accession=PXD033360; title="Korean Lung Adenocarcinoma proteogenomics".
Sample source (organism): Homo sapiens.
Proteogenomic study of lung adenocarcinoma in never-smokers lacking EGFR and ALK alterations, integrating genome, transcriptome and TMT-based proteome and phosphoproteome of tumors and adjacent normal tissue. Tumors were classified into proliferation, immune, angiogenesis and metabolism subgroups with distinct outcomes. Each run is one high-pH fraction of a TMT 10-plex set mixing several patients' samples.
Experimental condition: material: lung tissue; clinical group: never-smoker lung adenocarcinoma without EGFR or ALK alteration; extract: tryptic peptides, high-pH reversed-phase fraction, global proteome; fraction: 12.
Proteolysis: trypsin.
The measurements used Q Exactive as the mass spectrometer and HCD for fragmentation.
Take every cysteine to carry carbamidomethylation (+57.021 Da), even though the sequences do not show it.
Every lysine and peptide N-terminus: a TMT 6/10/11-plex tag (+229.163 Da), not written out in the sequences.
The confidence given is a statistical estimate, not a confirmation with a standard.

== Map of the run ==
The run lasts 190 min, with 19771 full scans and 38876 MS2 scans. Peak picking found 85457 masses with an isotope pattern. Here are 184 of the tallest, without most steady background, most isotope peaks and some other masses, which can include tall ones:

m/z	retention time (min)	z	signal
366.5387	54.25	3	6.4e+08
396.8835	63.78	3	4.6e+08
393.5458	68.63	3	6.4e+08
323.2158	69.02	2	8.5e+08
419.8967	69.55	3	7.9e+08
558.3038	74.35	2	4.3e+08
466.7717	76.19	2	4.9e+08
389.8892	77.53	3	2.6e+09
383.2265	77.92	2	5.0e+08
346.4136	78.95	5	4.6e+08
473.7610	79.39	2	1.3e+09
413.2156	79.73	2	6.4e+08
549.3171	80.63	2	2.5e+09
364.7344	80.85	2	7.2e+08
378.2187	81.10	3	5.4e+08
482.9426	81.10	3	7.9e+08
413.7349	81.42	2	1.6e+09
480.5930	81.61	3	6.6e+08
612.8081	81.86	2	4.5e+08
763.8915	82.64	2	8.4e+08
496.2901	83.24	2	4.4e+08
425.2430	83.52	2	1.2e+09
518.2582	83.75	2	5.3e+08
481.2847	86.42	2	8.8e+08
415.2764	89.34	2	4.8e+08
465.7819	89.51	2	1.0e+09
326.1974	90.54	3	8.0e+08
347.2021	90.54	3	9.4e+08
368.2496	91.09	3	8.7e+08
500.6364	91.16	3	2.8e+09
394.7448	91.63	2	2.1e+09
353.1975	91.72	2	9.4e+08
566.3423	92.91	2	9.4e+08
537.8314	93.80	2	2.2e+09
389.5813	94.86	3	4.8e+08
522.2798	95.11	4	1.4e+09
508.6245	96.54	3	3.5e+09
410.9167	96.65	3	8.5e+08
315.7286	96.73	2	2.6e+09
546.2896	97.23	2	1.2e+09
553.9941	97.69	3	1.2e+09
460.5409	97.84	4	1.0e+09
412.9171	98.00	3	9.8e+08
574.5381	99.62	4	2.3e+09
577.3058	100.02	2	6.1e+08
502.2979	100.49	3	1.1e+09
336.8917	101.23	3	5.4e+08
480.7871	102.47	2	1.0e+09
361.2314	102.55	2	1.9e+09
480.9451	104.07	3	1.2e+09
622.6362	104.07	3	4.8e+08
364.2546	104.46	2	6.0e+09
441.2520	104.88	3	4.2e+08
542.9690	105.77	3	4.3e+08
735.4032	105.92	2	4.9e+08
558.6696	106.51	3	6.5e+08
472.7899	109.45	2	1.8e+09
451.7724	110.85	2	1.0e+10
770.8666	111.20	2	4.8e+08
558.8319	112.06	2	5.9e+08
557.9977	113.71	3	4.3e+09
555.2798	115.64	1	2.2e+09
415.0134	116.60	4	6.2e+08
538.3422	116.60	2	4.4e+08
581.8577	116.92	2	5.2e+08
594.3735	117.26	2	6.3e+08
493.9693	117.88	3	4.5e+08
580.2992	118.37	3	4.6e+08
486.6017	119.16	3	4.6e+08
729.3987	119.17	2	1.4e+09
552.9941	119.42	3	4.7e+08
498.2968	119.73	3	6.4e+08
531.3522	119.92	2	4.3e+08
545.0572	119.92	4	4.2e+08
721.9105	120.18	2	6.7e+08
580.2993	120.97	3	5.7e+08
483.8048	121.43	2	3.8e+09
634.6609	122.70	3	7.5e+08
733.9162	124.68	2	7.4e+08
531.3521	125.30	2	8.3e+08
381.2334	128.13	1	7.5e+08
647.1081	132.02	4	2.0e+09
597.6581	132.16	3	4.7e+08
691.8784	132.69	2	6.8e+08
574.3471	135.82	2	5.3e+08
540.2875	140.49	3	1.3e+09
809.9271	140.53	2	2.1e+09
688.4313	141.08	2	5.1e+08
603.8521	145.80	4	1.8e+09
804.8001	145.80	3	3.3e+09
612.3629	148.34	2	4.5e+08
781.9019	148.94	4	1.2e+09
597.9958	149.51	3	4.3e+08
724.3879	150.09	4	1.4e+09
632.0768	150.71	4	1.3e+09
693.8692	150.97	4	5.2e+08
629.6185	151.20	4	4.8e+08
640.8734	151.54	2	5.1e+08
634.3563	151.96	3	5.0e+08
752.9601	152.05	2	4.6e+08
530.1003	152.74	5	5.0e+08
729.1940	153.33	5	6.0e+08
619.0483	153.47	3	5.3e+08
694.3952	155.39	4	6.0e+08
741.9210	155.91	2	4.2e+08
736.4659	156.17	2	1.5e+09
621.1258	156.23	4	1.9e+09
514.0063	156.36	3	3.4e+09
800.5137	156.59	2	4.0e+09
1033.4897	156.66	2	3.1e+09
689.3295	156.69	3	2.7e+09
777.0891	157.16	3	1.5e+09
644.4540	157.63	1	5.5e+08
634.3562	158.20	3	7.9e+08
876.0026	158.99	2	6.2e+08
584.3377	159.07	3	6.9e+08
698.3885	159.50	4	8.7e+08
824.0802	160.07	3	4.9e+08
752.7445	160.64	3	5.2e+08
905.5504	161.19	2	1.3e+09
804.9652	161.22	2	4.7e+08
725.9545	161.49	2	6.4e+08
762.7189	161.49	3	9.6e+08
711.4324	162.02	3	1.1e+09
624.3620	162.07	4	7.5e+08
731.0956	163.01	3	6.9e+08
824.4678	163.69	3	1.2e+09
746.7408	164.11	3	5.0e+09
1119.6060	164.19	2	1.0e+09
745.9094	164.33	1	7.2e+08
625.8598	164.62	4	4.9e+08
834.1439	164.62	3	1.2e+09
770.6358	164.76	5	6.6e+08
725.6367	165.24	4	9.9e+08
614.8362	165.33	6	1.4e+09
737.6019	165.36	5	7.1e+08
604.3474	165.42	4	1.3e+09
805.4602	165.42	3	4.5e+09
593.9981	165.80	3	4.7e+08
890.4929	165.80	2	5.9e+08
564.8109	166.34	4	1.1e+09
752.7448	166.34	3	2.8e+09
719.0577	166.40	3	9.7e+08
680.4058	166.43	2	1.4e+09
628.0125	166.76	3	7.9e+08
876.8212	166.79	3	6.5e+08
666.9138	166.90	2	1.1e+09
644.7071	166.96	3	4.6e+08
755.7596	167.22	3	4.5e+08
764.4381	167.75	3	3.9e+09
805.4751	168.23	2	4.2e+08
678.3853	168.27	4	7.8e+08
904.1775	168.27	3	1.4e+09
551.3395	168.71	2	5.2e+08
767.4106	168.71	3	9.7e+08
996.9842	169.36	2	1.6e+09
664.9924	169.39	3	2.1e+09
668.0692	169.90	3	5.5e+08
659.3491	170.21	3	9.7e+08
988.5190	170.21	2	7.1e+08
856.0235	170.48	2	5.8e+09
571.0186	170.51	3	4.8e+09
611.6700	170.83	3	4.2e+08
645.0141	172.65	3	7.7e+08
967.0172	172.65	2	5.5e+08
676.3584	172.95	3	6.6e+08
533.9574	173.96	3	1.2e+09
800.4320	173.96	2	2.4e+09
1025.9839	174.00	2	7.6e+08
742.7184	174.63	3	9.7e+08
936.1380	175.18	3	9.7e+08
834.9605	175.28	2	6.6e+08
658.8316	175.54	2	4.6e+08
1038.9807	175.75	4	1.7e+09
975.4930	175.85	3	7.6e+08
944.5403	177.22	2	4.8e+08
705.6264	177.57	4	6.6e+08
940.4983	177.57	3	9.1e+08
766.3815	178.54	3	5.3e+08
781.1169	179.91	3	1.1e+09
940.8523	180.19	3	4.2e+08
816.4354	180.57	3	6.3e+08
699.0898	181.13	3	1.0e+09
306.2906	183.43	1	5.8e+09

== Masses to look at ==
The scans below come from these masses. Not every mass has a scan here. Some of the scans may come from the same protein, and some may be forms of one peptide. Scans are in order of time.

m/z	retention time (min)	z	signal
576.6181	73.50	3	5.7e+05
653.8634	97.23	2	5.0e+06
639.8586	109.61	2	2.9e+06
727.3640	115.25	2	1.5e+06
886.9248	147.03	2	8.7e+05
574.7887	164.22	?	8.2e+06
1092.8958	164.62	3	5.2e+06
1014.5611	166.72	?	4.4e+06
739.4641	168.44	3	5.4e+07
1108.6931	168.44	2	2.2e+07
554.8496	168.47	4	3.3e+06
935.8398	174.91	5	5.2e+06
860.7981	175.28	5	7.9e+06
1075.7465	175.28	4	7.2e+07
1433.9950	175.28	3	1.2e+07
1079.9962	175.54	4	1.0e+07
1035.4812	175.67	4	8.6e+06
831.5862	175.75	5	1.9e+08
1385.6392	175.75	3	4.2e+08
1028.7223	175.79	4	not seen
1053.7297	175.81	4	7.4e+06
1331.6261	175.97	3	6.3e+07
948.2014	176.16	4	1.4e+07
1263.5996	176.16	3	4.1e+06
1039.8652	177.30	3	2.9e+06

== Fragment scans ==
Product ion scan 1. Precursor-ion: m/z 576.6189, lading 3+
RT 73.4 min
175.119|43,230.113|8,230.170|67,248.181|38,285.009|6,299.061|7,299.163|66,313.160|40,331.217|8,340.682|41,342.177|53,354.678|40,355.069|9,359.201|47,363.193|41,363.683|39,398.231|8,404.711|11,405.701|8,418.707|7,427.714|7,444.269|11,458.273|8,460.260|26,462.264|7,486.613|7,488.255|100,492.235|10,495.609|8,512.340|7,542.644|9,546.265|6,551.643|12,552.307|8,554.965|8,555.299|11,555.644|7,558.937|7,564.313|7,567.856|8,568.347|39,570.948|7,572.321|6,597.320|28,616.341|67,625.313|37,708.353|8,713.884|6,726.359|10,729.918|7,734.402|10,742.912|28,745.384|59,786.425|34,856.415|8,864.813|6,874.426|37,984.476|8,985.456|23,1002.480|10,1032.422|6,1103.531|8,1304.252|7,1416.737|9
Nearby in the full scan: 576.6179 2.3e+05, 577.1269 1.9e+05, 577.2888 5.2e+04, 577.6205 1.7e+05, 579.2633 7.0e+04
Identified fragments:
| m/z | ion |
|---|---|
| 175.119 | y1 +R |
| 359.201 | y3 +PS |
| 458.273 | y4 +V |
| 616.341 | y6 +GT |
| 745.384 | y7 +E |
| 874.426 | y8 +E |
| 1002.480 | y9 +Q |
| 1103.531 | y10 +T |
| 488.255 | b2 +EE |
| 625.313 | b3 +H |
| 313.160 | b3(2+) |
| 726.359 | b4 +T |
| 363.683 | b4(2+) |
| 427.714 | b5(2+) +Q |
| 492.235 | b6(2+) +E |
| 342.177 | y3-NH3 |
| 856.415 | y8-H2O |
| 984.476 | y9-H2O |
| 985.456 | y9-NH3 |
| 708.353 | b4-H2O |
| 354.678 | b4-H2O(2+) |
| 418.707 | b5-H2O(2+) |
| 331.217 | a1 |
| 460.260 | a2 |
| 597.320 | a3 |
| 570.948 | precursor-NH3(3+) |
| 230.113 | internal TQ |
| 230.170 | whole tag |
Best hit: EEHTQEEGTVPSR
Confidence: very strong
Protein: ETS translocation variant 3 (ETV3, P41162)

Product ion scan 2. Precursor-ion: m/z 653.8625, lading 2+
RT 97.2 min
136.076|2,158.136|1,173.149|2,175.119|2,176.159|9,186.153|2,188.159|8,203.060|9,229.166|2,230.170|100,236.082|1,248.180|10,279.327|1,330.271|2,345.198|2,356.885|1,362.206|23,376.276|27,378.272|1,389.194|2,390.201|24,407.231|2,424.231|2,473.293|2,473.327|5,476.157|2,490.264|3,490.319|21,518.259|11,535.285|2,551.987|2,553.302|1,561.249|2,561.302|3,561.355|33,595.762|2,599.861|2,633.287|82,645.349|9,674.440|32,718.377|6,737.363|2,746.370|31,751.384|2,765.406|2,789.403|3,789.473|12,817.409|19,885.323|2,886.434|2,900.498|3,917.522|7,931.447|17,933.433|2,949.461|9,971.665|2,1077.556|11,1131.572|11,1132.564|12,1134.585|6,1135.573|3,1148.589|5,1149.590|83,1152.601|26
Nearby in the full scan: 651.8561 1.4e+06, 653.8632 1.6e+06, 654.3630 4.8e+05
Identified fragments:
| m/z | ion |
|---|---|
| 376.276 | y1 +K |
| 490.319 | y2 +N |
| 561.355 | y3 +A |
| 674.440 | y4 +I |
| 789.473 | y5 +D |
| 917.522 | y6 +Q |
| 390.201 | b1 +C |
| 518.259 | b2 +Q |
| 633.287 | b3 +D |
| 746.370 | b4 +I |
| 817.409 | b5 +A |
| 931.447 | b6 +N |
| 473.293 | y2-NH3 |
| 900.498 | y6-NH3 |
| 362.206 | a1 |
| 490.264 | a2 |
| 718.377 | a4 |
| 645.349 | precursor-NH3(2+) |
| 230.170 | whole tag |
Best hit: CQDIANK
Confidence: very strong
Protein: Fibrinogen gamma chain (FGG, P02679)

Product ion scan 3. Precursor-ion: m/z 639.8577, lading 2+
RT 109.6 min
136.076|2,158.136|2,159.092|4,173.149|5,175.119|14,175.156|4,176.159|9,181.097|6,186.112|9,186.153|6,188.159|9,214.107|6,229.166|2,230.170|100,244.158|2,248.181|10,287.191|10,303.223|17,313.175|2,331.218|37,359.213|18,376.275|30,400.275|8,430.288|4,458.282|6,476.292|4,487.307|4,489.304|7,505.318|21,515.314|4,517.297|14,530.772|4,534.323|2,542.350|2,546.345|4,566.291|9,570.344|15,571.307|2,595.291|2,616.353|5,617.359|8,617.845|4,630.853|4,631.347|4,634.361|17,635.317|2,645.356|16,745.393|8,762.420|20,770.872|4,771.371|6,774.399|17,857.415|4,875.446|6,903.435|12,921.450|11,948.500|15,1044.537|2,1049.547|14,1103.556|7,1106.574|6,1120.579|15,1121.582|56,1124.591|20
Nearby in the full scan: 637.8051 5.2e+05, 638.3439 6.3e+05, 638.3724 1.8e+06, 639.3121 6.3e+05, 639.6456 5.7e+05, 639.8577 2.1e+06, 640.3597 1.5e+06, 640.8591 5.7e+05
Identified fragments: none
Best hit: unknown

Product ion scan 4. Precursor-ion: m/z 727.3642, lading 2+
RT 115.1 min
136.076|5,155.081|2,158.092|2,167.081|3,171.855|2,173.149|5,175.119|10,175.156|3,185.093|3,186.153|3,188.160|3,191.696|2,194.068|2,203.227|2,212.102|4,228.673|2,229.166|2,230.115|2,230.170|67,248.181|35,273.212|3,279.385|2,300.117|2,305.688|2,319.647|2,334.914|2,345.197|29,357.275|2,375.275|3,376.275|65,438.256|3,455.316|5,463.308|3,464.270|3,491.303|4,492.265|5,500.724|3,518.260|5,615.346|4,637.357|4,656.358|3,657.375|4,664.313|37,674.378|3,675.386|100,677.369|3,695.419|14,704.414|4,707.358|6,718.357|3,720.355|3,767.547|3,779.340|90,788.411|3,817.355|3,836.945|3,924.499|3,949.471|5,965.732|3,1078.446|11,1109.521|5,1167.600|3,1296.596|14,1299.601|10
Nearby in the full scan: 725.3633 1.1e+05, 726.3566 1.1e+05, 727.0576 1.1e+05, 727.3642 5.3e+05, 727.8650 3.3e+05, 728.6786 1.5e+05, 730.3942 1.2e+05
Identified fragments:
| m/z | ion |
|---|---|
| 376.275 | y1 +K |
| 491.303 | y2 +D |
| 675.386 | y4 +PS |
| 1109.521 | y8 |
| 345.197 | b1 +D |
| 492.265 | b2 +F |
| 664.313 | b4 +GD |
| 779.340 | b5 +D |
| 1078.446 | b8 +PSD |
| 657.375 | y4-H2O |
| 464.270 | a2 |
| 718.357 | precursor-H2O(2+) |
| 167.081 | internal PS-H2O |
| 185.093 | internal PS |
| 300.117 | internal DPS |
| 230.170 | whole tag |
Best hit: DFGDDPSDK
Confidence: very strong
Protein: Fibrinogen gamma chain (FGG, P02679)

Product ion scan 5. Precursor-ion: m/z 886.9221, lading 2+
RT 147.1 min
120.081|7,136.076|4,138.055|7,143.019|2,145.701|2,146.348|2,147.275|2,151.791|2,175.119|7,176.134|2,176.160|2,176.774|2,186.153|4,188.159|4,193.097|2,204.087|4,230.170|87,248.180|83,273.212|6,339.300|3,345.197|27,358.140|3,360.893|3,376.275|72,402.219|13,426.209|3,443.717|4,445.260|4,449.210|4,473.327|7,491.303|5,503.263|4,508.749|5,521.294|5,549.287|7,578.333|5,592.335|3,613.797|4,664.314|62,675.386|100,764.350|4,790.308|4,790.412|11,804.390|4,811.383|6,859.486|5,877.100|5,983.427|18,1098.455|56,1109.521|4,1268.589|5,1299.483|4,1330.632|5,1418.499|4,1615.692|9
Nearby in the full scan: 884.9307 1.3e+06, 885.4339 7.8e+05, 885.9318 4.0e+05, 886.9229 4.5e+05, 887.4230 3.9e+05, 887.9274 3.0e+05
Relative to scan 4, this peptide measures about 319.12 Da heavier. Recurring here: scan 4's b1, y1, y2, y4 and y8. Shifted by that mass: scan 4's b2 to 811.383 (b5 here), b4 to 983.427 (b7 here), b5 to 1098.455 (b8 here).
Identified fragments:
| m/z | ion |
|---|---|
| 376.275 | y1 +K |
| 491.303 | y2 +D |
| 578.333 | y3 +S |
| 675.386 | y4 +P |
| 790.412 | y5 +D |
| 1109.521 | y8 +FGD |
| 345.197 | b1 +D |
| 402.219 | b2 +G |
| 549.287 | b3 +F |
| 664.314 | b4 +D |
| 811.383 | b5 +F |
| 983.427 | b7 +GD |
| 1098.455 | b8 +D |
| 521.294 | a3 |
| 120.081 | imm. F |
| 230.170 | whole tag |
Best hit: DGFDFGDDPSDK
Confidence: very strong
Protein: Fibrinogen gamma chain (FGG, P02679)

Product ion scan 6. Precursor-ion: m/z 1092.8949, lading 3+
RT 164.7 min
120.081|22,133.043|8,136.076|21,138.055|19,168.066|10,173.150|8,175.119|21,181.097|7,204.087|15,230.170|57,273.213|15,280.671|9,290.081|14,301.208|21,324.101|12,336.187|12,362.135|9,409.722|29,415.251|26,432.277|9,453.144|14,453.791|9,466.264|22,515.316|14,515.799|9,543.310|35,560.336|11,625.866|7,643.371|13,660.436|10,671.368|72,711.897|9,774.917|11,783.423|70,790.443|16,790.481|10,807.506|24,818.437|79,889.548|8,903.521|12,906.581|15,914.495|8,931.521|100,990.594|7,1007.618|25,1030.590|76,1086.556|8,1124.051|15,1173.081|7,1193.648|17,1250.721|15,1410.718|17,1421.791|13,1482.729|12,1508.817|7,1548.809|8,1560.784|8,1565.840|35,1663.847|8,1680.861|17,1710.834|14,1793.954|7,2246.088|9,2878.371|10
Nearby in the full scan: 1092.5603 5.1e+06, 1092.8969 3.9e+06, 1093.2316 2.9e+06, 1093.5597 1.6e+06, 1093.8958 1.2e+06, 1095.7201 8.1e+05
Identified fragments:
| m/z | ion |
|---|---|
| 175.119 | y1 +R |
| 660.436 | y3 +QK |
| 807.506 | y4 +F |
| 906.581 | y5 +V |
| 453.791 | y5(2+) |
| 1007.618 | y6 +T |
| 1250.721 | y8 +GW |
| 625.866 | y8(2+) |
| 1421.791 | y10 +GN |
| 1508.817 | y11 +S |
| 1565.840 | y12 +G |
| 783.423 | y12(2+) |
| 1680.861 | y13 +D |
| 1793.954 | y14 +I |
| 2246.088 | y17 +YCE |
| 1173.081 | y18(2+) +V |
| 301.208 | b1 +A |
| 415.251 | b2 +N |
| 543.310 | b3 +Q |
| 671.368 | b4 +Q |
| 818.437 | b5 +F |
| 931.521 | b6 +L |
| 1030.590 | b7 +V |
| 1193.648 | b8 +Y |
| 1482.729 | b10 +CE |
| 1710.834 | b12 +ID |
| 790.481 | y4-NH3 |
| 889.548 | y5-NH3 |
| 990.594 | y6-NH3 |
| 1548.809 | y12-NH3 |
| 774.917 | y12-NH3(2+) |
| 1663.847 | y13-NH3 |
| 914.495 | b6-NH3 |
| 273.213 | a1 |
| 515.316 | a3 |
| 643.371 | a4 |
| 790.443 | a5 |
| 903.521 | a6 |
| 1086.556 | precursor-H2O(3+) |
| 290.081 | internal CE |
| 324.101 | internal YC |
| 453.144 | internal YCE |
| 120.081 | imm. F |
| 133.043 | imm. C(cam) |
| 136.076 | imm. Y |
| 230.170 | whole tag |
Best hit: ANQQFLVYCEIDGSGNGWTVFQKR picked at isotope +1
Confidence: very strong
Protein: Fibrinogen gamma chain (FGG, P02679)

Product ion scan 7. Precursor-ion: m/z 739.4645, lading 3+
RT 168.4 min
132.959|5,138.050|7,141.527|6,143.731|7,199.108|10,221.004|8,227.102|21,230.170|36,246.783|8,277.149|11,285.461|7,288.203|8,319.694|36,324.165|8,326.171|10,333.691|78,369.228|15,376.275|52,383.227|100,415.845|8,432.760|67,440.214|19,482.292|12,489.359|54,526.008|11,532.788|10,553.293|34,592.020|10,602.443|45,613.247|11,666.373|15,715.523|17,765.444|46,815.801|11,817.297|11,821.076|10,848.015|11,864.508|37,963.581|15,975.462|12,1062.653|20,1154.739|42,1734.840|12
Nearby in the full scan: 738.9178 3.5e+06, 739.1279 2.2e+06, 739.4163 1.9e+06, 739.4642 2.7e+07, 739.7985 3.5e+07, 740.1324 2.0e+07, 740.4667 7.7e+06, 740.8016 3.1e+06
Identified fragments:
| m/z | ion |
|---|---|
| 376.275 | y1 +K |
| 489.359 | y2 +L |
| 602.443 | y3 +L |
| 715.523 | y4 +L |
| 1154.739 | y8 |
| 553.293 | b3 +GHE |
| 277.149 | b3(2+) |
| 666.373 | b4 +I |
| 333.691 | b4(2+) |
| 765.444 | b5 +V |
| 383.227 | b5(2+) |
| 864.508 | b6 +V |
| 432.760 | b6(2+) |
| 963.581 | b7 +V |
| 482.292 | b7(2+) |
| 1062.653 | b8 +V |
| 199.108 | internal PE-CO |
| 227.102 | internal PE |
| 326.171 | internal VPE |
| 440.214 | internal PEVN |
| 230.170 | whole tag |
Best hit: GHEIVVVVPEVNLLLK
Confidence: very strong
Protein: UDP-glucuronosyltransferase 1A6 (UGT1A6, P19224)

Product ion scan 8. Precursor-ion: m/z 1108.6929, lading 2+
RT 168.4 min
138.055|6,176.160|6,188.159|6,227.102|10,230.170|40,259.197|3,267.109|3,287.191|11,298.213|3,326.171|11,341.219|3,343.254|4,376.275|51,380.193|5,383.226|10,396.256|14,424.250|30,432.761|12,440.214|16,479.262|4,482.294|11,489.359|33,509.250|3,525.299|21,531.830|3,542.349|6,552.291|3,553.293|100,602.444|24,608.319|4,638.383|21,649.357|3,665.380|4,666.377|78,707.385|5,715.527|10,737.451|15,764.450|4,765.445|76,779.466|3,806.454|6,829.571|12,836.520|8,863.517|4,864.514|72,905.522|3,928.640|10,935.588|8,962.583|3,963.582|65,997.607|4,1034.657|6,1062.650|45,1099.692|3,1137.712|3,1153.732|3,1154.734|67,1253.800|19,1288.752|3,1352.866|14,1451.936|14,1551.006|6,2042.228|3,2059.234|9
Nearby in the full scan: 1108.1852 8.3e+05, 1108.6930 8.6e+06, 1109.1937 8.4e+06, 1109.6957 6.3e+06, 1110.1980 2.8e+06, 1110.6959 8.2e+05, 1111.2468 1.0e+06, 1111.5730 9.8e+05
Same neutral mass as scan 7, in a different charge state and at about the same time. The peaks in common include that scan's b6, b7, b8, y1, y2, y3, y4 and y8.
Identified fragments:
| m/z | ion |
|---|---|
| 376.275 | y1 +K |
| 489.359 | y2 +L |
| 602.444 | y3 +L |
| 715.527 | y4 +L |
| 829.571 | y5 +N |
| 928.640 | y6 +V |
| 1154.734 | y8 +PE |
| 1253.800 | y9 +V |
| 1352.866 | y10 +V |
| 1451.936 | y11 +V |
| 1551.006 | y12 +V |
| 287.191 | b1 +G |
| 424.250 | b2 +H |
| 553.293 | b3 +E |
| 666.377 | b4 +I |
| 765.445 | b5 +V |
| 864.514 | b6 +V |
| 963.582 | b7 +V |
| 1062.650 | b8 +V |
| 531.830 | b8(2+) |
| 1288.752 | b10 +PE |
| 1137.712 | y8-NH3 |
| 259.197 | a1 |
| 396.256 | a2 |
| 525.299 | a3 |
| 638.383 | a4 |
| 737.451 | a5 |
| 836.520 | a6 |
| 935.588 | a7 |
| 1034.657 | a8 |
| 1099.692 | precursor-H2O(2+) |
| 227.102 | internal PE |
| 267.109 | internal HE |
| 298.213 | internal VVV |
| 326.171 | internal VPE |
| 341.219 | internal NLL |
| 380.193 | internal HEI |
| 440.214 | internal PEVN |
| 479.262 | internal HEIV |
| 230.170 | whole tag |
Best hit: GHEIVVVVPEVNLLLK
Confidence: very strong
Protein: UDP-glucuronosyltransferase 1A6 (UGT1A6, P19224)

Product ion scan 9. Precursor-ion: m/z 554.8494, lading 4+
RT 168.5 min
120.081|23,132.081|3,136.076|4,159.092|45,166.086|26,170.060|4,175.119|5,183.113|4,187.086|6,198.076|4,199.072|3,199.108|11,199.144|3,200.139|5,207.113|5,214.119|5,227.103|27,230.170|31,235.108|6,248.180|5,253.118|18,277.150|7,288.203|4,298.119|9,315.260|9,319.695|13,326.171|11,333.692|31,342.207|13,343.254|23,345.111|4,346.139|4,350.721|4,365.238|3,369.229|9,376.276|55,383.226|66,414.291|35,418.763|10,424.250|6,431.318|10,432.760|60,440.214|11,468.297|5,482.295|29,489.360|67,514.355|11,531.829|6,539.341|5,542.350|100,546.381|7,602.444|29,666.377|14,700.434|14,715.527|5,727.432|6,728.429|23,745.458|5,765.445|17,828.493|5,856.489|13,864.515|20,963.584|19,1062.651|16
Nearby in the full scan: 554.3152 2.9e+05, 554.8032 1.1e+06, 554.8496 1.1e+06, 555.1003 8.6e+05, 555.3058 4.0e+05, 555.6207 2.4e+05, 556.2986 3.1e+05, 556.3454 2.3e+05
The same neutral mass as scan 8, at another charge and at about the same time. Recurring here: that scan's b6, b7, b8, b8(2+), y1, y2, y3 and y4.
Identified fragments:
| m/z | ion |
|---|---|
| 376.276 | y1 +K |
| 489.360 | y2 +L |
| 602.444 | y3 +L |
| 715.527 | y4 +L |
| 424.250 | b2 +GH |
| 277.150 | b3(2+) +E |
| 666.377 | b4 +I |
| 333.692 | b4(2+) |
| 765.445 | b5 +V |
| 383.226 | b5(2+) |
| 864.515 | b6 +V |
| 432.760 | b6(2+) |
| 963.584 | b7 +V |
| 482.295 | b7(2+) |
| 1062.651 | b8 +V |
| 531.829 | b8(2+) |
| 199.108 | internal PE-CO |
| 199.144 | internal VV |
| 214.119 | internal VN |
| 227.103 | internal PE |
| 326.171 | internal VPE |
| 440.214 | internal PEVN |
| 230.170 | whole tag |
Best hit: GHEIVVVVPEVNLLLK
Confidence: very strong
Protein: UDP-glucuronosyltransferase 1A6 (UGT1A6, P19224)

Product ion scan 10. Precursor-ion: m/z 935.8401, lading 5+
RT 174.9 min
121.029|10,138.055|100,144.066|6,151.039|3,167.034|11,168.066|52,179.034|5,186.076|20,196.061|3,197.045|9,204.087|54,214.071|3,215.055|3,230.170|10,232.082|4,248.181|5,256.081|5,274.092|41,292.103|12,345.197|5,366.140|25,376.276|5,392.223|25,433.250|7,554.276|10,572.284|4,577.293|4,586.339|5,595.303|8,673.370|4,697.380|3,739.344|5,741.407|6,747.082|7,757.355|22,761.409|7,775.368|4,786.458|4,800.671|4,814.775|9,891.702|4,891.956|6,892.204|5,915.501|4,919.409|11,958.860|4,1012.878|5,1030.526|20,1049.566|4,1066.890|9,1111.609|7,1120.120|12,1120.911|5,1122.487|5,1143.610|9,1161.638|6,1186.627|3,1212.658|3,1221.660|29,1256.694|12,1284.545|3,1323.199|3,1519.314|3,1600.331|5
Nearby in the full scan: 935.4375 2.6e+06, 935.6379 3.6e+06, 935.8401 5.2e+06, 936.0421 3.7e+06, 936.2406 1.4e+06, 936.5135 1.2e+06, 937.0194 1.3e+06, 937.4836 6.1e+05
Identified fragments:
| m/z | ion |
|---|---|
| 376.276 | y1 +K |
| 345.197 | b1 +D |
| 586.339 | b3 +LQ |
| 673.370 | b4 +S |
| 786.458 | b5 +L |
| 915.501 | b6 +E |
| 1030.526 | b7 +D |
| 1143.610 | b8 +I |
| 1256.694 | b9 +L |
| 697.380 | b10(2+) +H |
| 761.409 | b11(2+) +Q |
| 138.055 | oxonium HexNAc fragment |
| 144.066 | oxonium HexNAc fragment |
| 168.066 | oxonium HexNAc-2H2O |
| 186.076 | oxonium HexNAc-H2O |
| 204.087 | oxonium HexNAc |
| 274.092 | oxonium NeuAc-H2O |
| 292.103 | oxonium NeuAc |
| 366.140 | oxonium HexHexNAc |
| 747.082 | Y0(3+) |
| 814.775 | Y1(3+) |
| 1120.120 | Y0(2+) |
| 1221.660 | Y1(2+) |
| 1323.199 | Y2(2+) |
| 230.170 | whole tag |
Best hit: DLQSLEDILHQVENK, glycosylated (about 2434 Da of glycan, composition uncertain), taking the precursor as the M+2 isotope peak
Confidence: strong
Protein: Fibrinogen gamma chain (FGG, P02679)

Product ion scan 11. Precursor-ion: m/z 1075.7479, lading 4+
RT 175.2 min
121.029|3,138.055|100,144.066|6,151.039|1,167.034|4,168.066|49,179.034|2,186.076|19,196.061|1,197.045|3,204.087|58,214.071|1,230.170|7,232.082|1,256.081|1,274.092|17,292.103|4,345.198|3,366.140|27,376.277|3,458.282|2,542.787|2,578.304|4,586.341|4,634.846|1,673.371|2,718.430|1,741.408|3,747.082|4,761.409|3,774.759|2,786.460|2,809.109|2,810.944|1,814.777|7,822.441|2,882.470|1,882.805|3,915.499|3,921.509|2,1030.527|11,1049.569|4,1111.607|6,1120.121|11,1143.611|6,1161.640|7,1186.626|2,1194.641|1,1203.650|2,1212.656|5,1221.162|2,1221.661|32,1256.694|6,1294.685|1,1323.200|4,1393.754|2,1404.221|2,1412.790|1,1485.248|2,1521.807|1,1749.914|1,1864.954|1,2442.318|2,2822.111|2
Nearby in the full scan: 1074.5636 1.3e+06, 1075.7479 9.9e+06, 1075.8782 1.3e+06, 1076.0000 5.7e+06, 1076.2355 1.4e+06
Identified fragments:
| m/z | ion |
|---|---|
| 376.277 | y1 +K |
| 718.430 | y4 +VEN |
| 345.198 | b1 +D |
| 458.282 | b2 +L |
| 586.341 | b3 +Q |
| 673.371 | b4 +S |
| 786.460 | b5 +L |
| 915.499 | b6 +E |
| 1030.527 | b7 +D |
| 1143.611 | b8 +I |
| 1256.694 | b9 +L |
| 1393.754 | b10 +H |
| 1521.807 | b11 +Q |
| 761.409 | b11(2+) |
| 810.944 | b12(2+) +V |
| 1749.914 | b13 +E |
| 138.055 | oxonium HexNAc fragment |
| 144.066 | oxonium HexNAc fragment |
| 168.066 | oxonium HexNAc-2H2O |
| 186.076 | oxonium HexNAc-H2O |
| 204.087 | oxonium HexNAc |
| 274.092 | oxonium NeuAc-H2O |
| 292.103 | oxonium NeuAc |
| 366.140 | oxonium HexHexNAc |
| 747.082 | Y0(3+) |
| 814.777 | Y1(3+) |
| 1120.121 | Y0(2+) |
| 1221.661 | Y1(2+) |
| 1294.685 | Y1+Fuc(2+) |
| 1323.200 | Y2(2+) |
| 1404.221 | Y3(2+) |
| 1485.248 | Y4(2+) |
| 2442.318 | Y1 |
| 230.170 | whole tag |
Best hit: DLQSLEDILHQVEN[Glycan:HexNAc4Hex5Fuc1NeuAc1]K picked at isotope +1
Confidence: strong
Protein: Fibrinogen gamma chain (FGG, P02679)

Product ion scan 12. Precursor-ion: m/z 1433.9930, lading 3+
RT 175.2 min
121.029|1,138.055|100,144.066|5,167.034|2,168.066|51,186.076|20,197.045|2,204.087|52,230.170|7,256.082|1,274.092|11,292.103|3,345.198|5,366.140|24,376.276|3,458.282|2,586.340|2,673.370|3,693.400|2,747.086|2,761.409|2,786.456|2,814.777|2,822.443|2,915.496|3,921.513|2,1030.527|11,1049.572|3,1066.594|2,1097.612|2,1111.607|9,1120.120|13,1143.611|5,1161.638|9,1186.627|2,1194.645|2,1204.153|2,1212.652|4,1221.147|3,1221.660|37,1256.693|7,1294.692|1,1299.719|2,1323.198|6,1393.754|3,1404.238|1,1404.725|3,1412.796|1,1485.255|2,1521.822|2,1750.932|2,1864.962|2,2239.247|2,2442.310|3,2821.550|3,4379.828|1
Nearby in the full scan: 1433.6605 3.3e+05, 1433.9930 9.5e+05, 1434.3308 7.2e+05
Identified fragments:
| m/z | ion |
|---|---|
| 376.276 | y1 +K |
| 345.198 | b1 +D |
| 458.282 | b2 +L |
| 586.340 | b3 +Q |
| 673.370 | b4 +S |
| 786.456 | b5 +L |
| 915.496 | b6 +E |
| 1030.527 | b7 +D |
| 1143.611 | b8 +I |
| 1256.693 | b9 +L |
| 1393.754 | b10 +H |
| 1521.822 | b11 +Q |
| 761.409 | b11(2+) |
| 138.055 | oxonium HexNAc fragment |
| 144.066 | oxonium HexNAc fragment |
| 168.066 | oxonium HexNAc-2H2O |
| 186.076 | oxonium HexNAc-H2O |
| 204.087 | oxonium HexNAc |
| 274.092 | oxonium NeuAc-H2O |
| 292.103 | oxonium NeuAc |
| 366.140 | oxonium HexHexNAc |
| 747.086 | Y0(3+) |
| 814.777 | Y1(3+) |
| 1120.120 | Y0(2+) |
| 1221.660 | Y1(2+) |
| 1294.692 | Y1+Fuc(2+) |
| 1323.198 | Y2(2+) |
| 1404.238 | Y3(2+) |
| 1485.255 | Y4(2+) |
| 2239.247 | Y0 |
| 2442.310 | Y1 |
| 230.170 | whole tag |
Best hit: DLQSLEDILHQVEN[Glycan:HexNAc4Hex5Fuc1NeuAc1]K picked at isotope +1
Confidence: strong
Protein: Fibrinogen gamma chain (FGG, P02679)

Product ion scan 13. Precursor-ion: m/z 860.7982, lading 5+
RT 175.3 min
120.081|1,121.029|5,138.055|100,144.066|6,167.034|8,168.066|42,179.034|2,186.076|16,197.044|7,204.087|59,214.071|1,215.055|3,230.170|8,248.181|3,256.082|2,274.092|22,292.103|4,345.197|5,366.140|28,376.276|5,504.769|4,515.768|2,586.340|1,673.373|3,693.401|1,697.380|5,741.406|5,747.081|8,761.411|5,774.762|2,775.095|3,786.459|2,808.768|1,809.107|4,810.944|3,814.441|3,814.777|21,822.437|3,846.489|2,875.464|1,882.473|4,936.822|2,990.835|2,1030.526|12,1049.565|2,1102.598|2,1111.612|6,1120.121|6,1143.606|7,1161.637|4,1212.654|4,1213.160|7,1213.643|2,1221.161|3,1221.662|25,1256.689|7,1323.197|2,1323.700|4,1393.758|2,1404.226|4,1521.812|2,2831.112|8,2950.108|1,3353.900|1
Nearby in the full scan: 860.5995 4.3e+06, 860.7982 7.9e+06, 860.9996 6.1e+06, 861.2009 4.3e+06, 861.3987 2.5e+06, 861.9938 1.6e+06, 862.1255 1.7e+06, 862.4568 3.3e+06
Identified fragments:
| m/z | ion |
|---|---|
| 376.276 | y1 +K |
| 846.489 | y5 |
| 345.197 | b1 +D |
| 586.340 | b3 +LQ |
| 673.373 | b4 +S |
| 786.459 | b5 +L |
| 1030.526 | b7 +ED |
| 1143.606 | b8 +I |
| 1256.689 | b9 +L |
| 1393.758 | b10 +H |
| 697.380 | b10(2+) |
| 1521.812 | b11 +Q |
| 761.411 | b11(2+) |
| 810.944 | b12(2+) +V |
| 875.464 | b13(2+) +E |
| 882.473 | y13-H2O(2+) |
| 138.055 | oxonium HexNAc fragment |
| 144.066 | oxonium HexNAc fragment |
| 168.066 | oxonium HexNAc-2H2O |
| 186.076 | oxonium HexNAc-H2O |
| 204.087 | oxonium HexNAc |
| 366.140 | oxonium HexHexNAc |
| 747.081 | Y0(3+) |
| 814.777 | Y1(3+) |
| 1120.121 | Y0(2+) |
| 1221.662 | Y1(2+) |
| 1323.197 | Y2(2+) |
| 1404.226 | Y3(2+) |
| 230.170 | whole tag |
| 1323.700 | Y2(2+) 13C |
Best hit: DLQSLEDILHQVENK with an N-glycan of about 2061 Da, composition not settled
Confidence: strong
Protein: Fibrinogen gamma chain (FGG, P02679)

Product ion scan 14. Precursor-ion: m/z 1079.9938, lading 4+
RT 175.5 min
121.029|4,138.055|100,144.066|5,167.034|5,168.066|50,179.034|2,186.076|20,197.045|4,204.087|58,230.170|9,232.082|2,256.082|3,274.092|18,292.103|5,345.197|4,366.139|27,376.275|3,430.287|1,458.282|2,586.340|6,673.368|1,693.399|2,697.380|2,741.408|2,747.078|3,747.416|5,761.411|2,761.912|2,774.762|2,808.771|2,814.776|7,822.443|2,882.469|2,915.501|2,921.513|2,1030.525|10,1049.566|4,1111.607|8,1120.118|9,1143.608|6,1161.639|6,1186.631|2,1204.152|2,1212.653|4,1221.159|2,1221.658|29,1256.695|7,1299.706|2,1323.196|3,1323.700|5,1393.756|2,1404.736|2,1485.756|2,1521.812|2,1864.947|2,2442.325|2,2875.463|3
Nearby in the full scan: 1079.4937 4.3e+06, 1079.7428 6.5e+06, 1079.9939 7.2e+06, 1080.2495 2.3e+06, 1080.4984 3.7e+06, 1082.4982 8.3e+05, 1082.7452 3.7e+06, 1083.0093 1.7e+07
Identified fragments:
| m/z | ion |
|---|---|
| 376.275 | y1 +K |
| 345.197 | b1 +D |
| 458.282 | b2 +L |
| 586.340 | b3 +Q |
| 673.368 | b4 +S |
| 915.501 | b6 +LE |
| 1030.525 | b7 +D |
| 1143.608 | b8 +I |
| 1256.695 | b9 +L |
| 1393.756 | b10 +H |
| 697.380 | b10(2+) |
| 1521.812 | b11 +Q |
| 761.411 | b11(2+) |
| 882.469 | y13-H2O(2+) |
| 430.287 | a2 |
| 138.055 | oxonium HexNAc fragment |
| 144.066 | oxonium HexNAc fragment |
| 168.066 | oxonium HexNAc-2H2O |
| 186.076 | oxonium HexNAc-H2O |
| 204.087 | oxonium HexNAc |
| 274.092 | oxonium NeuAc-H2O |
| 292.103 | oxonium NeuAc |
| 366.139 | oxonium HexHexNAc |
| 747.078 | Y0(3+) |
| 814.776 | Y1(3+) |
| 1120.118 | Y0(2+) |
| 1221.658 | Y1(2+) |
| 1323.196 | Y2(2+) |
| 2442.325 | Y1 |
| 230.170 | whole tag |
| 747.416 | Y0(3+) 13C |
| 761.912 | b11(2+) 13C |
| 1323.700 | Y2(2+) 13C |
Best hit: DLQSLEDILHQVEN[Glycan:HexNAc4Hex6NeuAc1]K picked at isotope +2
Confidence: strong
Protein: Fibrinogen gamma chain (FGG, P02679)

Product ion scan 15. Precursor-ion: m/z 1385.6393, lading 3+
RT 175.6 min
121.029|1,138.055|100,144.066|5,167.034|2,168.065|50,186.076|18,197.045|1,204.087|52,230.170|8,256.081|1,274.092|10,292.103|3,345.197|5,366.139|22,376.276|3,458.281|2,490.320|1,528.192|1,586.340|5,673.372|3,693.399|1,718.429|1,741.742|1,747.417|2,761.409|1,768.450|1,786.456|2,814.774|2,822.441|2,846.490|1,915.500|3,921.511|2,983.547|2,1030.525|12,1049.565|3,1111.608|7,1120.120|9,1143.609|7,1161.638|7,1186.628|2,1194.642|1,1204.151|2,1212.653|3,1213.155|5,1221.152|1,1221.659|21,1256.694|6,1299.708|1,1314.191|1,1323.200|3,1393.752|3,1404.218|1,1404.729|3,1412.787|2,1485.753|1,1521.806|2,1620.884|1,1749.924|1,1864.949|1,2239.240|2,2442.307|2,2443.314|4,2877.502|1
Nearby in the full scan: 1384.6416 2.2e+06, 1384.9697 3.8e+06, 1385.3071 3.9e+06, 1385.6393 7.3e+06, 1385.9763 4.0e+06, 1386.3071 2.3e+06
Identified fragments:
| m/z | ion |
|---|---|
| 376.276 | y1 +K |
| 490.320 | y2 +N |
| 718.429 | y4 +VE |
| 846.490 | y5 +Q |
| 983.547 | y6 +H |
| 345.197 | b1 +D |
| 458.281 | b2 +L |
| 586.340 | b3 +Q |
| 673.372 | b4 +S |
| 786.456 | b5 +L |
| 915.500 | b6 +E |
| 1030.525 | b7 +D |
| 1143.609 | b8 +I |
| 1256.694 | b9 +L |
| 1393.752 | b10 +H |
| 1521.806 | b11 +Q |
| 761.409 | b11(2+) |
| 1620.884 | b12 +V |
| 1749.924 | b13 +E |
| 768.450 | b5-H2O |
| 138.055 | oxonium HexNAc fragment |
| 144.066 | oxonium HexNAc fragment |
| 168.065 | oxonium HexNAc-2H2O |
| 186.076 | oxonium HexNAc-H2O |
| 204.087 | oxonium HexNAc |
| 274.092 | oxonium NeuAc-H2O |
| 292.103 | oxonium NeuAc |
| 366.139 | oxonium HexHexNAc |
| 528.192 | oxonium Hex2HexNAc |
| 814.774 | Y1(3+) |
| 1120.120 | Y0(2+) |
| 1221.659 | Y1(2+) |
| 1323.200 | Y2(2+) |
| 1404.218 | Y3(2+) |
| 2239.240 | Y0 |
| 2442.307 | Y1 |
| 230.170 | whole tag |
| 1404.729 | Y3(2+) 13C |
| 2443.314 | Y1 13C |
Best hit: DLQSLEDILHQVEN[Glycan:HexNAc4Hex5NeuAc1]K picked at isotope +2
Confidence: strong
Protein: Fibrinogen gamma chain (FGG, P02679)

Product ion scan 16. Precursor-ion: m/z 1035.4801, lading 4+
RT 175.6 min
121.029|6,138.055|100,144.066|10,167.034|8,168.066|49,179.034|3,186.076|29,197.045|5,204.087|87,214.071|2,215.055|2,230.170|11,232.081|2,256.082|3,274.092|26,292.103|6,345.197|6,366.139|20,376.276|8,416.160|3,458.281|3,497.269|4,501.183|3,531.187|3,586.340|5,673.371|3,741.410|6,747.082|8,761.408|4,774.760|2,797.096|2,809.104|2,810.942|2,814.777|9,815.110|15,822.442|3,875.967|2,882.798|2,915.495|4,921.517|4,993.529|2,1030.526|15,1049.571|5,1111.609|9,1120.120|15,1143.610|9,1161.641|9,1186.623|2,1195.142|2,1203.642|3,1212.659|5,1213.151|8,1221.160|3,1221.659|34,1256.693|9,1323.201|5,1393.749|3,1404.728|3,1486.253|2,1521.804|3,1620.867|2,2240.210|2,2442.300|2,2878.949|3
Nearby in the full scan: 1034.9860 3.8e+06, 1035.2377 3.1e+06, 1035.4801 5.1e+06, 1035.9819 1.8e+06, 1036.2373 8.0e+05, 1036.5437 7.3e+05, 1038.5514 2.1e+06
Identified fragments:
| m/z | ion |
|---|---|
| 376.276 | y1 +K |
| 345.197 | b1 +D |
| 458.281 | b2 +L |
| 586.340 | b3 +Q |
| 673.371 | b4 +S |
| 915.495 | b6 +LE |
| 1030.526 | b7 +D |
| 1143.610 | b8 +I |
| 1256.693 | b9 +L |
| 1393.749 | b10 +H |
| 1521.804 | b11 +Q |
| 761.408 | b11(2+) |
| 1620.867 | b12 +V |
| 810.942 | b12(2+) |
| 138.055 | oxonium HexNAc fragment |
| 144.066 | oxonium HexNAc fragment |
| 168.066 | oxonium HexNAc-2H2O |
| 186.076 | oxonium HexNAc-H2O |
| 204.087 | oxonium HexNAc |
| 366.139 | oxonium HexHexNAc |
| 747.082 | Y0(3+) |
| 814.777 | Y1(3+) |
| 1120.120 | Y0(2+) |
| 1221.659 | Y1(2+) |
| 1323.201 | Y2(2+) |
| 2442.300 | Y1 |
| 230.170 | whole tag |
| 815.110 | Y1(3+) 13C |
Best hit: DLQSLEDILHQVENK plus an N-glycan near 1899 Da; its composition is open, taking the precursor as the M+1 isotope peak
Confidence: strong
Protein: Fibrinogen gamma chain (FGG, P02679)

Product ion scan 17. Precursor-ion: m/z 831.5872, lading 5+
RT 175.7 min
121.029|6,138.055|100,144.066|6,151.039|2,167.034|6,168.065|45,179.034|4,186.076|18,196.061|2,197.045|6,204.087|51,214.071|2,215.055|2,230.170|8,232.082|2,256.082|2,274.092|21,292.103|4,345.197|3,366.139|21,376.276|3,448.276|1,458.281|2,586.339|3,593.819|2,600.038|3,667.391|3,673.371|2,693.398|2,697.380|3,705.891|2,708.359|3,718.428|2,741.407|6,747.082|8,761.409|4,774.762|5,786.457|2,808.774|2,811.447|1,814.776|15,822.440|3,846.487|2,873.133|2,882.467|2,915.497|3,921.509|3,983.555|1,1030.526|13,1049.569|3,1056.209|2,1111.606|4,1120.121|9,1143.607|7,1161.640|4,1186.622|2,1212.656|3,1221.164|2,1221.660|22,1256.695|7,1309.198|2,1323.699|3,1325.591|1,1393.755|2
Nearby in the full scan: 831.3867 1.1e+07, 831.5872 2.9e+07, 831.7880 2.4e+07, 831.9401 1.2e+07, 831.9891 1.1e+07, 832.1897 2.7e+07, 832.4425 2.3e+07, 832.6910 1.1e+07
Identified fragments:
| m/z | ion |
|---|---|
| 376.276 | y1 +K |
| 718.428 | y4 +VEN |
| 846.487 | y5 +Q |
| 983.555 | y6 +H |
| 345.197 | b1 +D |
| 458.281 | b2 +L |
| 586.339 | b3 +Q |
| 673.371 | b4 +S |
| 786.457 | b5 +L |
| 915.497 | b6 +E |
| 1030.526 | b7 +D |
| 1143.607 | b8 +I |
| 1256.695 | b9 +L |
| 1393.755 | b10 +H |
| 697.380 | b10(2+) |
| 761.409 | b11(2+) +Q |
| 138.055 | oxonium HexNAc fragment |
| 144.066 | oxonium HexNAc fragment |
| 168.065 | oxonium HexNAc-2H2O |
| 186.076 | oxonium HexNAc-H2O |
| 204.087 | oxonium HexNAc |
| 274.092 | oxonium NeuAc-H2O |
| 292.103 | oxonium NeuAc |
| 366.139 | oxonium HexHexNAc |
| 747.082 | Y0(3+) |
| 814.776 | Y1(3+) |
| 1120.121 | Y0(2+) |
| 1221.660 | Y1(2+) |
| 230.170 | whole tag |
Best hit: DLQSLEDILHQVEN[Glycan:HexNAc4Hex5NeuAc1]K picked at isotope +1
Confidence: strong
Protein: Fibrinogen gamma chain (FGG, P02679)

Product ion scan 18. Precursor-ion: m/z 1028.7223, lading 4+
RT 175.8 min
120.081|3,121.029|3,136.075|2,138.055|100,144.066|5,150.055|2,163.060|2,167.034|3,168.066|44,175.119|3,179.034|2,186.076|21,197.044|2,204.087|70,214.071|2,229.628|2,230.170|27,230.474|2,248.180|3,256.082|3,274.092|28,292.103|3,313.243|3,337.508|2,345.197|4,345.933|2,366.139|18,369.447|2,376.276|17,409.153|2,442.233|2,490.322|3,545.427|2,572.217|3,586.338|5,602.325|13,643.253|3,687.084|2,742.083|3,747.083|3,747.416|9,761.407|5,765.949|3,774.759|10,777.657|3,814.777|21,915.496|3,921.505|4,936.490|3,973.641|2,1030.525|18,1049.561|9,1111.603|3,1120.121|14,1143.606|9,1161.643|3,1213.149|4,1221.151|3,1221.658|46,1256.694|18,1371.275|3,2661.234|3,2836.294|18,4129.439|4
Identified fragments:
| m/z | ion |
|---|---|
| 376.276 | y1 +K |
| 490.322 | y2 +N |
| 345.197 | b1 +D |
| 586.338 | b3 +LQ |
| 915.496 | b6 +SLE |
| 1030.525 | b7 +D |
| 1143.606 | b8 +I |
| 1256.694 | b9 +L |
| 761.407 | b11(2+) +HQ |
| 138.055 | oxonium HexNAc fragment |
| 144.066 | oxonium HexNAc fragment |
| 168.066 | oxonium HexNAc-2H2O |
| 186.076 | oxonium HexNAc-H2O |
| 204.087 | oxonium HexNAc |
| 274.092 | oxonium NeuAc-H2O |
| 292.103 | oxonium NeuAc |
| 366.139 | oxonium HexHexNAc |
| 747.083 | Y0(3+) |
| 814.777 | Y1(3+) |
| 936.490 | Y3(3+) |
| 1120.121 | Y0(2+) |
| 1221.658 | Y1(2+) |
| 230.170 | whole tag |
| 747.416 | Y0(3+) 13C |
Best hit: DLQSLEDILHQVEN[Glycan:HexNAc3Hex6NeuAc1]K
Confidence: strong
Protein: Fibrinogen gamma chain (FGG, P02679)

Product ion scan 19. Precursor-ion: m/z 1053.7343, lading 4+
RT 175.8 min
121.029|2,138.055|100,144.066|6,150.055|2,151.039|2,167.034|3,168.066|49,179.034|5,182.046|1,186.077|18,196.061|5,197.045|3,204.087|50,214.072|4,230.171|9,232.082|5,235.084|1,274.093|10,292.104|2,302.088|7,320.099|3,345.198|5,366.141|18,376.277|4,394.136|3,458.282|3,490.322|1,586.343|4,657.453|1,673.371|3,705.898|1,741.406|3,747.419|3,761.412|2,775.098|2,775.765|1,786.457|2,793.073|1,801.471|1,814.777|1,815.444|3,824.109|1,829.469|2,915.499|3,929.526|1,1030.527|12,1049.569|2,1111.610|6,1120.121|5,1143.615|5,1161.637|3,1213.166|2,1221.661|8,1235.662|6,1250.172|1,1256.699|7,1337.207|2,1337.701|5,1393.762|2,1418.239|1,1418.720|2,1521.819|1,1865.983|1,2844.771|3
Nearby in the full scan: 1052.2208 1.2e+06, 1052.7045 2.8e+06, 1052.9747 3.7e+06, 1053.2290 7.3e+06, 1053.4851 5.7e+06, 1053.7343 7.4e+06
Identified fragments:
| m/z | ion |
|---|---|
| 376.277 | y1 +K |
| 490.322 | y2 +N |
| 345.198 | b1 +D |
| 458.282 | b2 +L |
| 586.343 | b3 +Q |
| 673.371 | b4 +S |
| 786.457 | b5 +L |
| 915.499 | b6 +E |
| 1030.527 | b7 +D |
| 1143.615 | b8 +I |
| 1256.699 | b9 +L |
| 1393.762 | b10 +H |
| 1521.819 | b11 +Q |
| 761.412 | b11(2+) |
| 829.469 | y5-NH3 |
| 138.055 | oxonium HexNAc fragment |
| 144.066 | oxonium HexNAc fragment |
| 168.066 | oxonium HexNAc-2H2O |
| 186.077 | oxonium HexNAc-H2O |
| 204.087 | oxonium HexNAc |
| 366.141 | oxonium HexHexNAc |
| 814.777 | Y1(3+) |
| 1120.121 | Y0(2+) |
| 1221.661 | Y1(2+) |
| 230.171 | whole tag |
Best hit: DLQSLEDILHQVENK plus an N-glycan near 1972 Da; its composition is open, taking the precursor as the M+1 isotope peak
Confidence: strong
Protein: Fibrinogen gamma chain (FGG, P02679)

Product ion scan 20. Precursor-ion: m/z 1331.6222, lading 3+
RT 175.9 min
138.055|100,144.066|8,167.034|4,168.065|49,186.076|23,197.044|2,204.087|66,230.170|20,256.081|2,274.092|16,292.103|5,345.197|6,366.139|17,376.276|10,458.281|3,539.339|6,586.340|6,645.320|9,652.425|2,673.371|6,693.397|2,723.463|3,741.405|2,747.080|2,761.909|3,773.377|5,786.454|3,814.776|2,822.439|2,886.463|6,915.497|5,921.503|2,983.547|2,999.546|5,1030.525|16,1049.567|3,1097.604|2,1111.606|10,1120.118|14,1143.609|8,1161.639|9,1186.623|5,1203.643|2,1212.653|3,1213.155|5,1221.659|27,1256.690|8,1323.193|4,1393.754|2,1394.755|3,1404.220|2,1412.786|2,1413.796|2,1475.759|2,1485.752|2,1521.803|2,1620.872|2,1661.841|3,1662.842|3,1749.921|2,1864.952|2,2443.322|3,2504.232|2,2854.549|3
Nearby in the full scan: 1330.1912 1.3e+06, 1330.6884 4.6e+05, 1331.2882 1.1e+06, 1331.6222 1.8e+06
Identified fragments:
| m/z | ion |
|---|---|
| 376.276 | y1 +K |
| 983.547 | y6 |
| 345.197 | b1 +D |
| 458.281 | b2 +L |
| 586.340 | b3 +Q |
| 673.371 | b4 +S |
| 786.454 | b5 +L |
| 915.497 | b6 +E |
| 1030.525 | b7 +D |
| 1143.609 | b8 +I |
| 1256.690 | b9 +L |
| 1393.754 | b10 +H |
| 1521.803 | b11 +Q |
| 1620.872 | b12 +V |
| 1749.921 | b13 +E |
| 138.055 | oxonium HexNAc fragment |
| 144.066 | oxonium HexNAc fragment |
| 168.065 | oxonium HexNAc-2H2O |
| 186.076 | oxonium HexNAc-H2O |
| 204.087 | oxonium HexNAc |
| 274.092 | oxonium NeuAc-H2O |
| 292.103 | oxonium NeuAc |
| 366.139 | oxonium HexHexNAc |
| 747.080 | Y0(3+) |
| 814.776 | Y1(3+) |
| 1120.118 | Y0(2+) |
| 1221.659 | Y1(2+) |
| 1323.193 | Y2(2+) |
| 1404.220 | Y3(2+) |
| 230.170 | whole tag |
| 1394.755 | b10 13C |
Best hit: DLQSLEDILHQVEN[Glycan:HexNAc4Hex4NeuAc1]K picked at isotope +2
Confidence: strong
Protein: Fibrinogen gamma chain (FGG, P02679)

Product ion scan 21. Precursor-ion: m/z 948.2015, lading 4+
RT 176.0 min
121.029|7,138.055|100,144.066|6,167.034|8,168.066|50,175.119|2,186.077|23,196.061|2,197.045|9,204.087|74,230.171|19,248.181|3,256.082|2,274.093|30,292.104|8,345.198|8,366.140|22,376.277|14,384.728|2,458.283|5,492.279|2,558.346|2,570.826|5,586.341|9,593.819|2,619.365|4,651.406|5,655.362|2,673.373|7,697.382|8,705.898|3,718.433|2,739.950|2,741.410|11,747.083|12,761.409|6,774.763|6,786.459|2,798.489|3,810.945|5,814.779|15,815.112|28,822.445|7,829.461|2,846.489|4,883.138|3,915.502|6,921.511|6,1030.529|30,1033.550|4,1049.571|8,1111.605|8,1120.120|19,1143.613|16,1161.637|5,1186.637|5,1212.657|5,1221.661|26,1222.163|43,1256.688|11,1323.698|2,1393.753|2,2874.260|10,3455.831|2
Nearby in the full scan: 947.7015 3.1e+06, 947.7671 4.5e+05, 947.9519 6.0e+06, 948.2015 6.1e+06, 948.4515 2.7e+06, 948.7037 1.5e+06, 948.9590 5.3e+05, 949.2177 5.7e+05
Identified fragments:
| m/z | ion |
|---|---|
| 376.277 | y1 +K |
| 619.365 | y3 +EN |
| 718.433 | y4 +V |
| 846.489 | y5 +Q |
| 492.279 | y6(2+) +H |
| 345.198 | b1 +D |
| 458.283 | b2 +L |
| 586.341 | b3 +Q |
| 673.373 | b4 +S |
| 786.459 | b5 +L |
| 915.502 | b6 +E |
| 1030.529 | b7 +D |
| 1143.613 | b8 +I |
| 1256.688 | b9 +L |
| 1393.753 | b10 +H |
| 697.382 | b10(2+) |
| 761.409 | b11(2+) +Q |
| 810.945 | b12(2+) +V |
| 829.461 | y5-NH3 |
| 655.362 | b4-H2O |
| 558.346 | a3 |
| 138.055 | oxonium HexNAc fragment |
| 144.066 | oxonium HexNAc fragment |
| 168.066 | oxonium HexNAc-2H2O |
| 186.077 | oxonium HexNAc-H2O |
| 204.087 | oxonium HexNAc |
| 274.093 | oxonium NeuAc-H2O |
| 292.104 | oxonium NeuAc |
| 366.140 | oxonium HexHexNAc |
| 747.083 | Y0(3+) |
| 814.779 | Y1(3+) |
| 1120.120 | Y0(2+) |
| 1221.661 | Y1(2+) |
| 230.171 | whole tag |
| 815.112 | Y1(3+) 13C |
| 1222.163 | Y1(2+) 13C |
Best hit: DLQSLEDILHQVEN[Glycan:HexNAc3Hex4NeuAc1]K picked at isotope +2
Confidence: strong
Protein: Fibrinogen gamma chain (FGG, P02679)

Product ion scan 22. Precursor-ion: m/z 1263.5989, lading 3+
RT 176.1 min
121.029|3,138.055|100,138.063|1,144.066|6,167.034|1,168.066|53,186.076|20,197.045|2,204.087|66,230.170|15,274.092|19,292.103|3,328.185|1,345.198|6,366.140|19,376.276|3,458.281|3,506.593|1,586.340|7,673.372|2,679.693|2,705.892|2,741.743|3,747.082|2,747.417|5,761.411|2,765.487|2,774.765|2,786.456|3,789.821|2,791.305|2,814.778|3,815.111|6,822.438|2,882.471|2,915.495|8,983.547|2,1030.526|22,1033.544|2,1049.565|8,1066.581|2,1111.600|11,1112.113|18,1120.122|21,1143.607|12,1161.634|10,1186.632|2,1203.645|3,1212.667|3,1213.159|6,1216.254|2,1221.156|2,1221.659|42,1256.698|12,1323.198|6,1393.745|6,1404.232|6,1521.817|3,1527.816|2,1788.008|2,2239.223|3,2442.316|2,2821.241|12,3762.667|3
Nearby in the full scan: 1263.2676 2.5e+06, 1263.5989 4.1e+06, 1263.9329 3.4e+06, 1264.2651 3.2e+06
Identified fragments:
| m/z | ion |
|---|---|
| 376.276 | y1 +K |
| 983.547 | y6 |
| 345.198 | b1 +D |
| 458.281 | b2 +L |
| 586.340 | b3 +Q |
| 673.372 | b4 +S |
| 786.456 | b5 +L |
| 915.495 | b6 +E |
| 1030.526 | b7 +D |
| 1143.607 | b8 +I |
| 1256.698 | b9 +L |
| 1393.745 | b10 +H |
| 1521.817 | b11 +Q |
| 761.411 | b11(2+) |
| 882.471 | y13-H2O(2+) |
| 138.055 | oxonium HexNAc fragment |
| 144.066 | oxonium HexNAc fragment |
| 168.066 | oxonium HexNAc-2H2O |
| 186.076 | oxonium HexNAc-H2O |
| 204.087 | oxonium HexNAc |
| 274.092 | oxonium NeuAc-H2O |
| 292.103 | oxonium NeuAc |
| 366.140 | oxonium HexHexNAc |
| 747.082 | Y0(3+) |
| 814.778 | Y1(3+) |
| 1120.122 | Y0(2+) |
| 1221.659 | Y1(2+) |
| 1323.198 | Y2(2+) |
| 1404.232 | Y3(2+) |
| 2239.223 | Y0 |
| 2442.316 | Y1 |
| 230.170 | whole tag |
| 747.417 | Y0(3+) 13C |
| 815.111 | Y1(3+) 13C |
Best hit: DLQSLEDILHQVEN[Glycan:HexNAc3Hex4NeuAc1]K picked at isotope +1
Confidence: strong
Protein: Fibrinogen gamma chain (FGG, P02679)

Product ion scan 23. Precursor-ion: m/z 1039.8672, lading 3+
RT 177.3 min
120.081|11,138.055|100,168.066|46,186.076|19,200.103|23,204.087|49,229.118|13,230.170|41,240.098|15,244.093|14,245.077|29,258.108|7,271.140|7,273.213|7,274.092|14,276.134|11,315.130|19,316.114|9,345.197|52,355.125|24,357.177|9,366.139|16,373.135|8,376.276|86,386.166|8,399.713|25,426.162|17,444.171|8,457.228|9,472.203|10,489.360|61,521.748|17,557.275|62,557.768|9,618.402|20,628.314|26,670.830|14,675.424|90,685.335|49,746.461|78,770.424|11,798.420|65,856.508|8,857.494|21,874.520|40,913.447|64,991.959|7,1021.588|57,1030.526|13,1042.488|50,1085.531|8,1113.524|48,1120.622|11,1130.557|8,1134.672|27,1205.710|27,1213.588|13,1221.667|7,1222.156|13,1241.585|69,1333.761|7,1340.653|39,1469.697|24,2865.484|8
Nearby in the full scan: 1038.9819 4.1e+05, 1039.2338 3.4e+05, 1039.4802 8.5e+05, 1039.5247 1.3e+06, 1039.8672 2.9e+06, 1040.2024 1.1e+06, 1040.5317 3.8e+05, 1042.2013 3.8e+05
Identified fragments: none
Best hit: unknown

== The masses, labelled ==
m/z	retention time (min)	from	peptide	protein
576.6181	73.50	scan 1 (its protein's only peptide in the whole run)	EEHTQEEGTVPSR	ETV3 (rests on one peptide)
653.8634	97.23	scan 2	CQDIANK	FGG
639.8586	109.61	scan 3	unknown	-
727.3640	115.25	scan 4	DFGDDPSDK	FGG
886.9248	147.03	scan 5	DGFDFGDDPSDK	FGG
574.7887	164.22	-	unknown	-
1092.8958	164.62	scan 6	ANQQFLVYCEIDGSGNGWTVFQKR picked at isotope +1	FGG
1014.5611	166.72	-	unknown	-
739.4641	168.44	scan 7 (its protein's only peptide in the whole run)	GHEIVVVVPEVNLLLK	UGT1A6 (rests on one peptide)
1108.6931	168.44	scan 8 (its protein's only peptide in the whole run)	GHEIVVVVPEVNLLLK	UGT1A6 (rests on one peptide)
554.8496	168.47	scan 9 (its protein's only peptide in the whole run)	GHEIVVVVPEVNLLLK	UGT1A6 (rests on one peptide)
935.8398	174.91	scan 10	DLQSLEDILHQVENK, glycosylated (about 2434 Da of glycan, composition uncertain), taking the precursor as the M+2 isotope peak	FGG
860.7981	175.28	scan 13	DLQSLEDILHQVENK with an N-glycan of about 2061 Da, composition not settled	FGG
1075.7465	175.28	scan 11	DLQSLEDILHQVEN[Glycan:HexNAc4Hex5Fuc1NeuAc1]K picked at isotope +1	FGG
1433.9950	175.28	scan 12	DLQSLEDILHQVEN[Glycan:HexNAc4Hex5Fuc1NeuAc1]K picked at isotope +1	FGG
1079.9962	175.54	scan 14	DLQSLEDILHQVEN[Glycan:HexNAc4Hex6NeuAc1]K picked at isotope +2	FGG
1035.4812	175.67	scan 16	DLQSLEDILHQVENK carrying about 1899 Da of N-glycan of unsettled composition, taking the precursor as the M+1 isotope peak	FGG
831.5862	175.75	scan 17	DLQSLEDILHQVEN[Glycan:HexNAc4Hex5NeuAc1]K picked at isotope +1	FGG
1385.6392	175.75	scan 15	DLQSLEDILHQVEN[Glycan:HexNAc4Hex5NeuAc1]K picked at isotope +2	FGG
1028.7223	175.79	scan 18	DLQSLEDILHQVEN[Glycan:HexNAc3Hex6NeuAc1]K	FGG
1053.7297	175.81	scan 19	DLQSLEDILHQVENK with an N-glycan of about 1972 Da, composition not settled, taking the precursor as the M+1 isotope peak	FGG
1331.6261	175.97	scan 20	DLQSLEDILHQVEN[Glycan:HexNAc4Hex4NeuAc1]K picked at isotope +2	FGG
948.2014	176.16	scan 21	DLQSLEDILHQVEN[Glycan:HexNAc3Hex4NeuAc1]K picked at isotope +2	FGG
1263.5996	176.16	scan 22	DLQSLEDILHQVEN[Glycan:HexNAc3Hex4NeuAc1]K picked at isotope +1	FGG
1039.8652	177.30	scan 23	unknown	-

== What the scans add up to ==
- Scans 2, 4, 5, 6, 10, 11, 12, 13, 14, 15, 16, 17, 18, 19, 20, 21 and 22: 5 peptides of Fibrinogen gamma chain (FGG, P02679). These scans cover residues 65-79, 179-185, 200-223 and 317-328 of its 453 residues.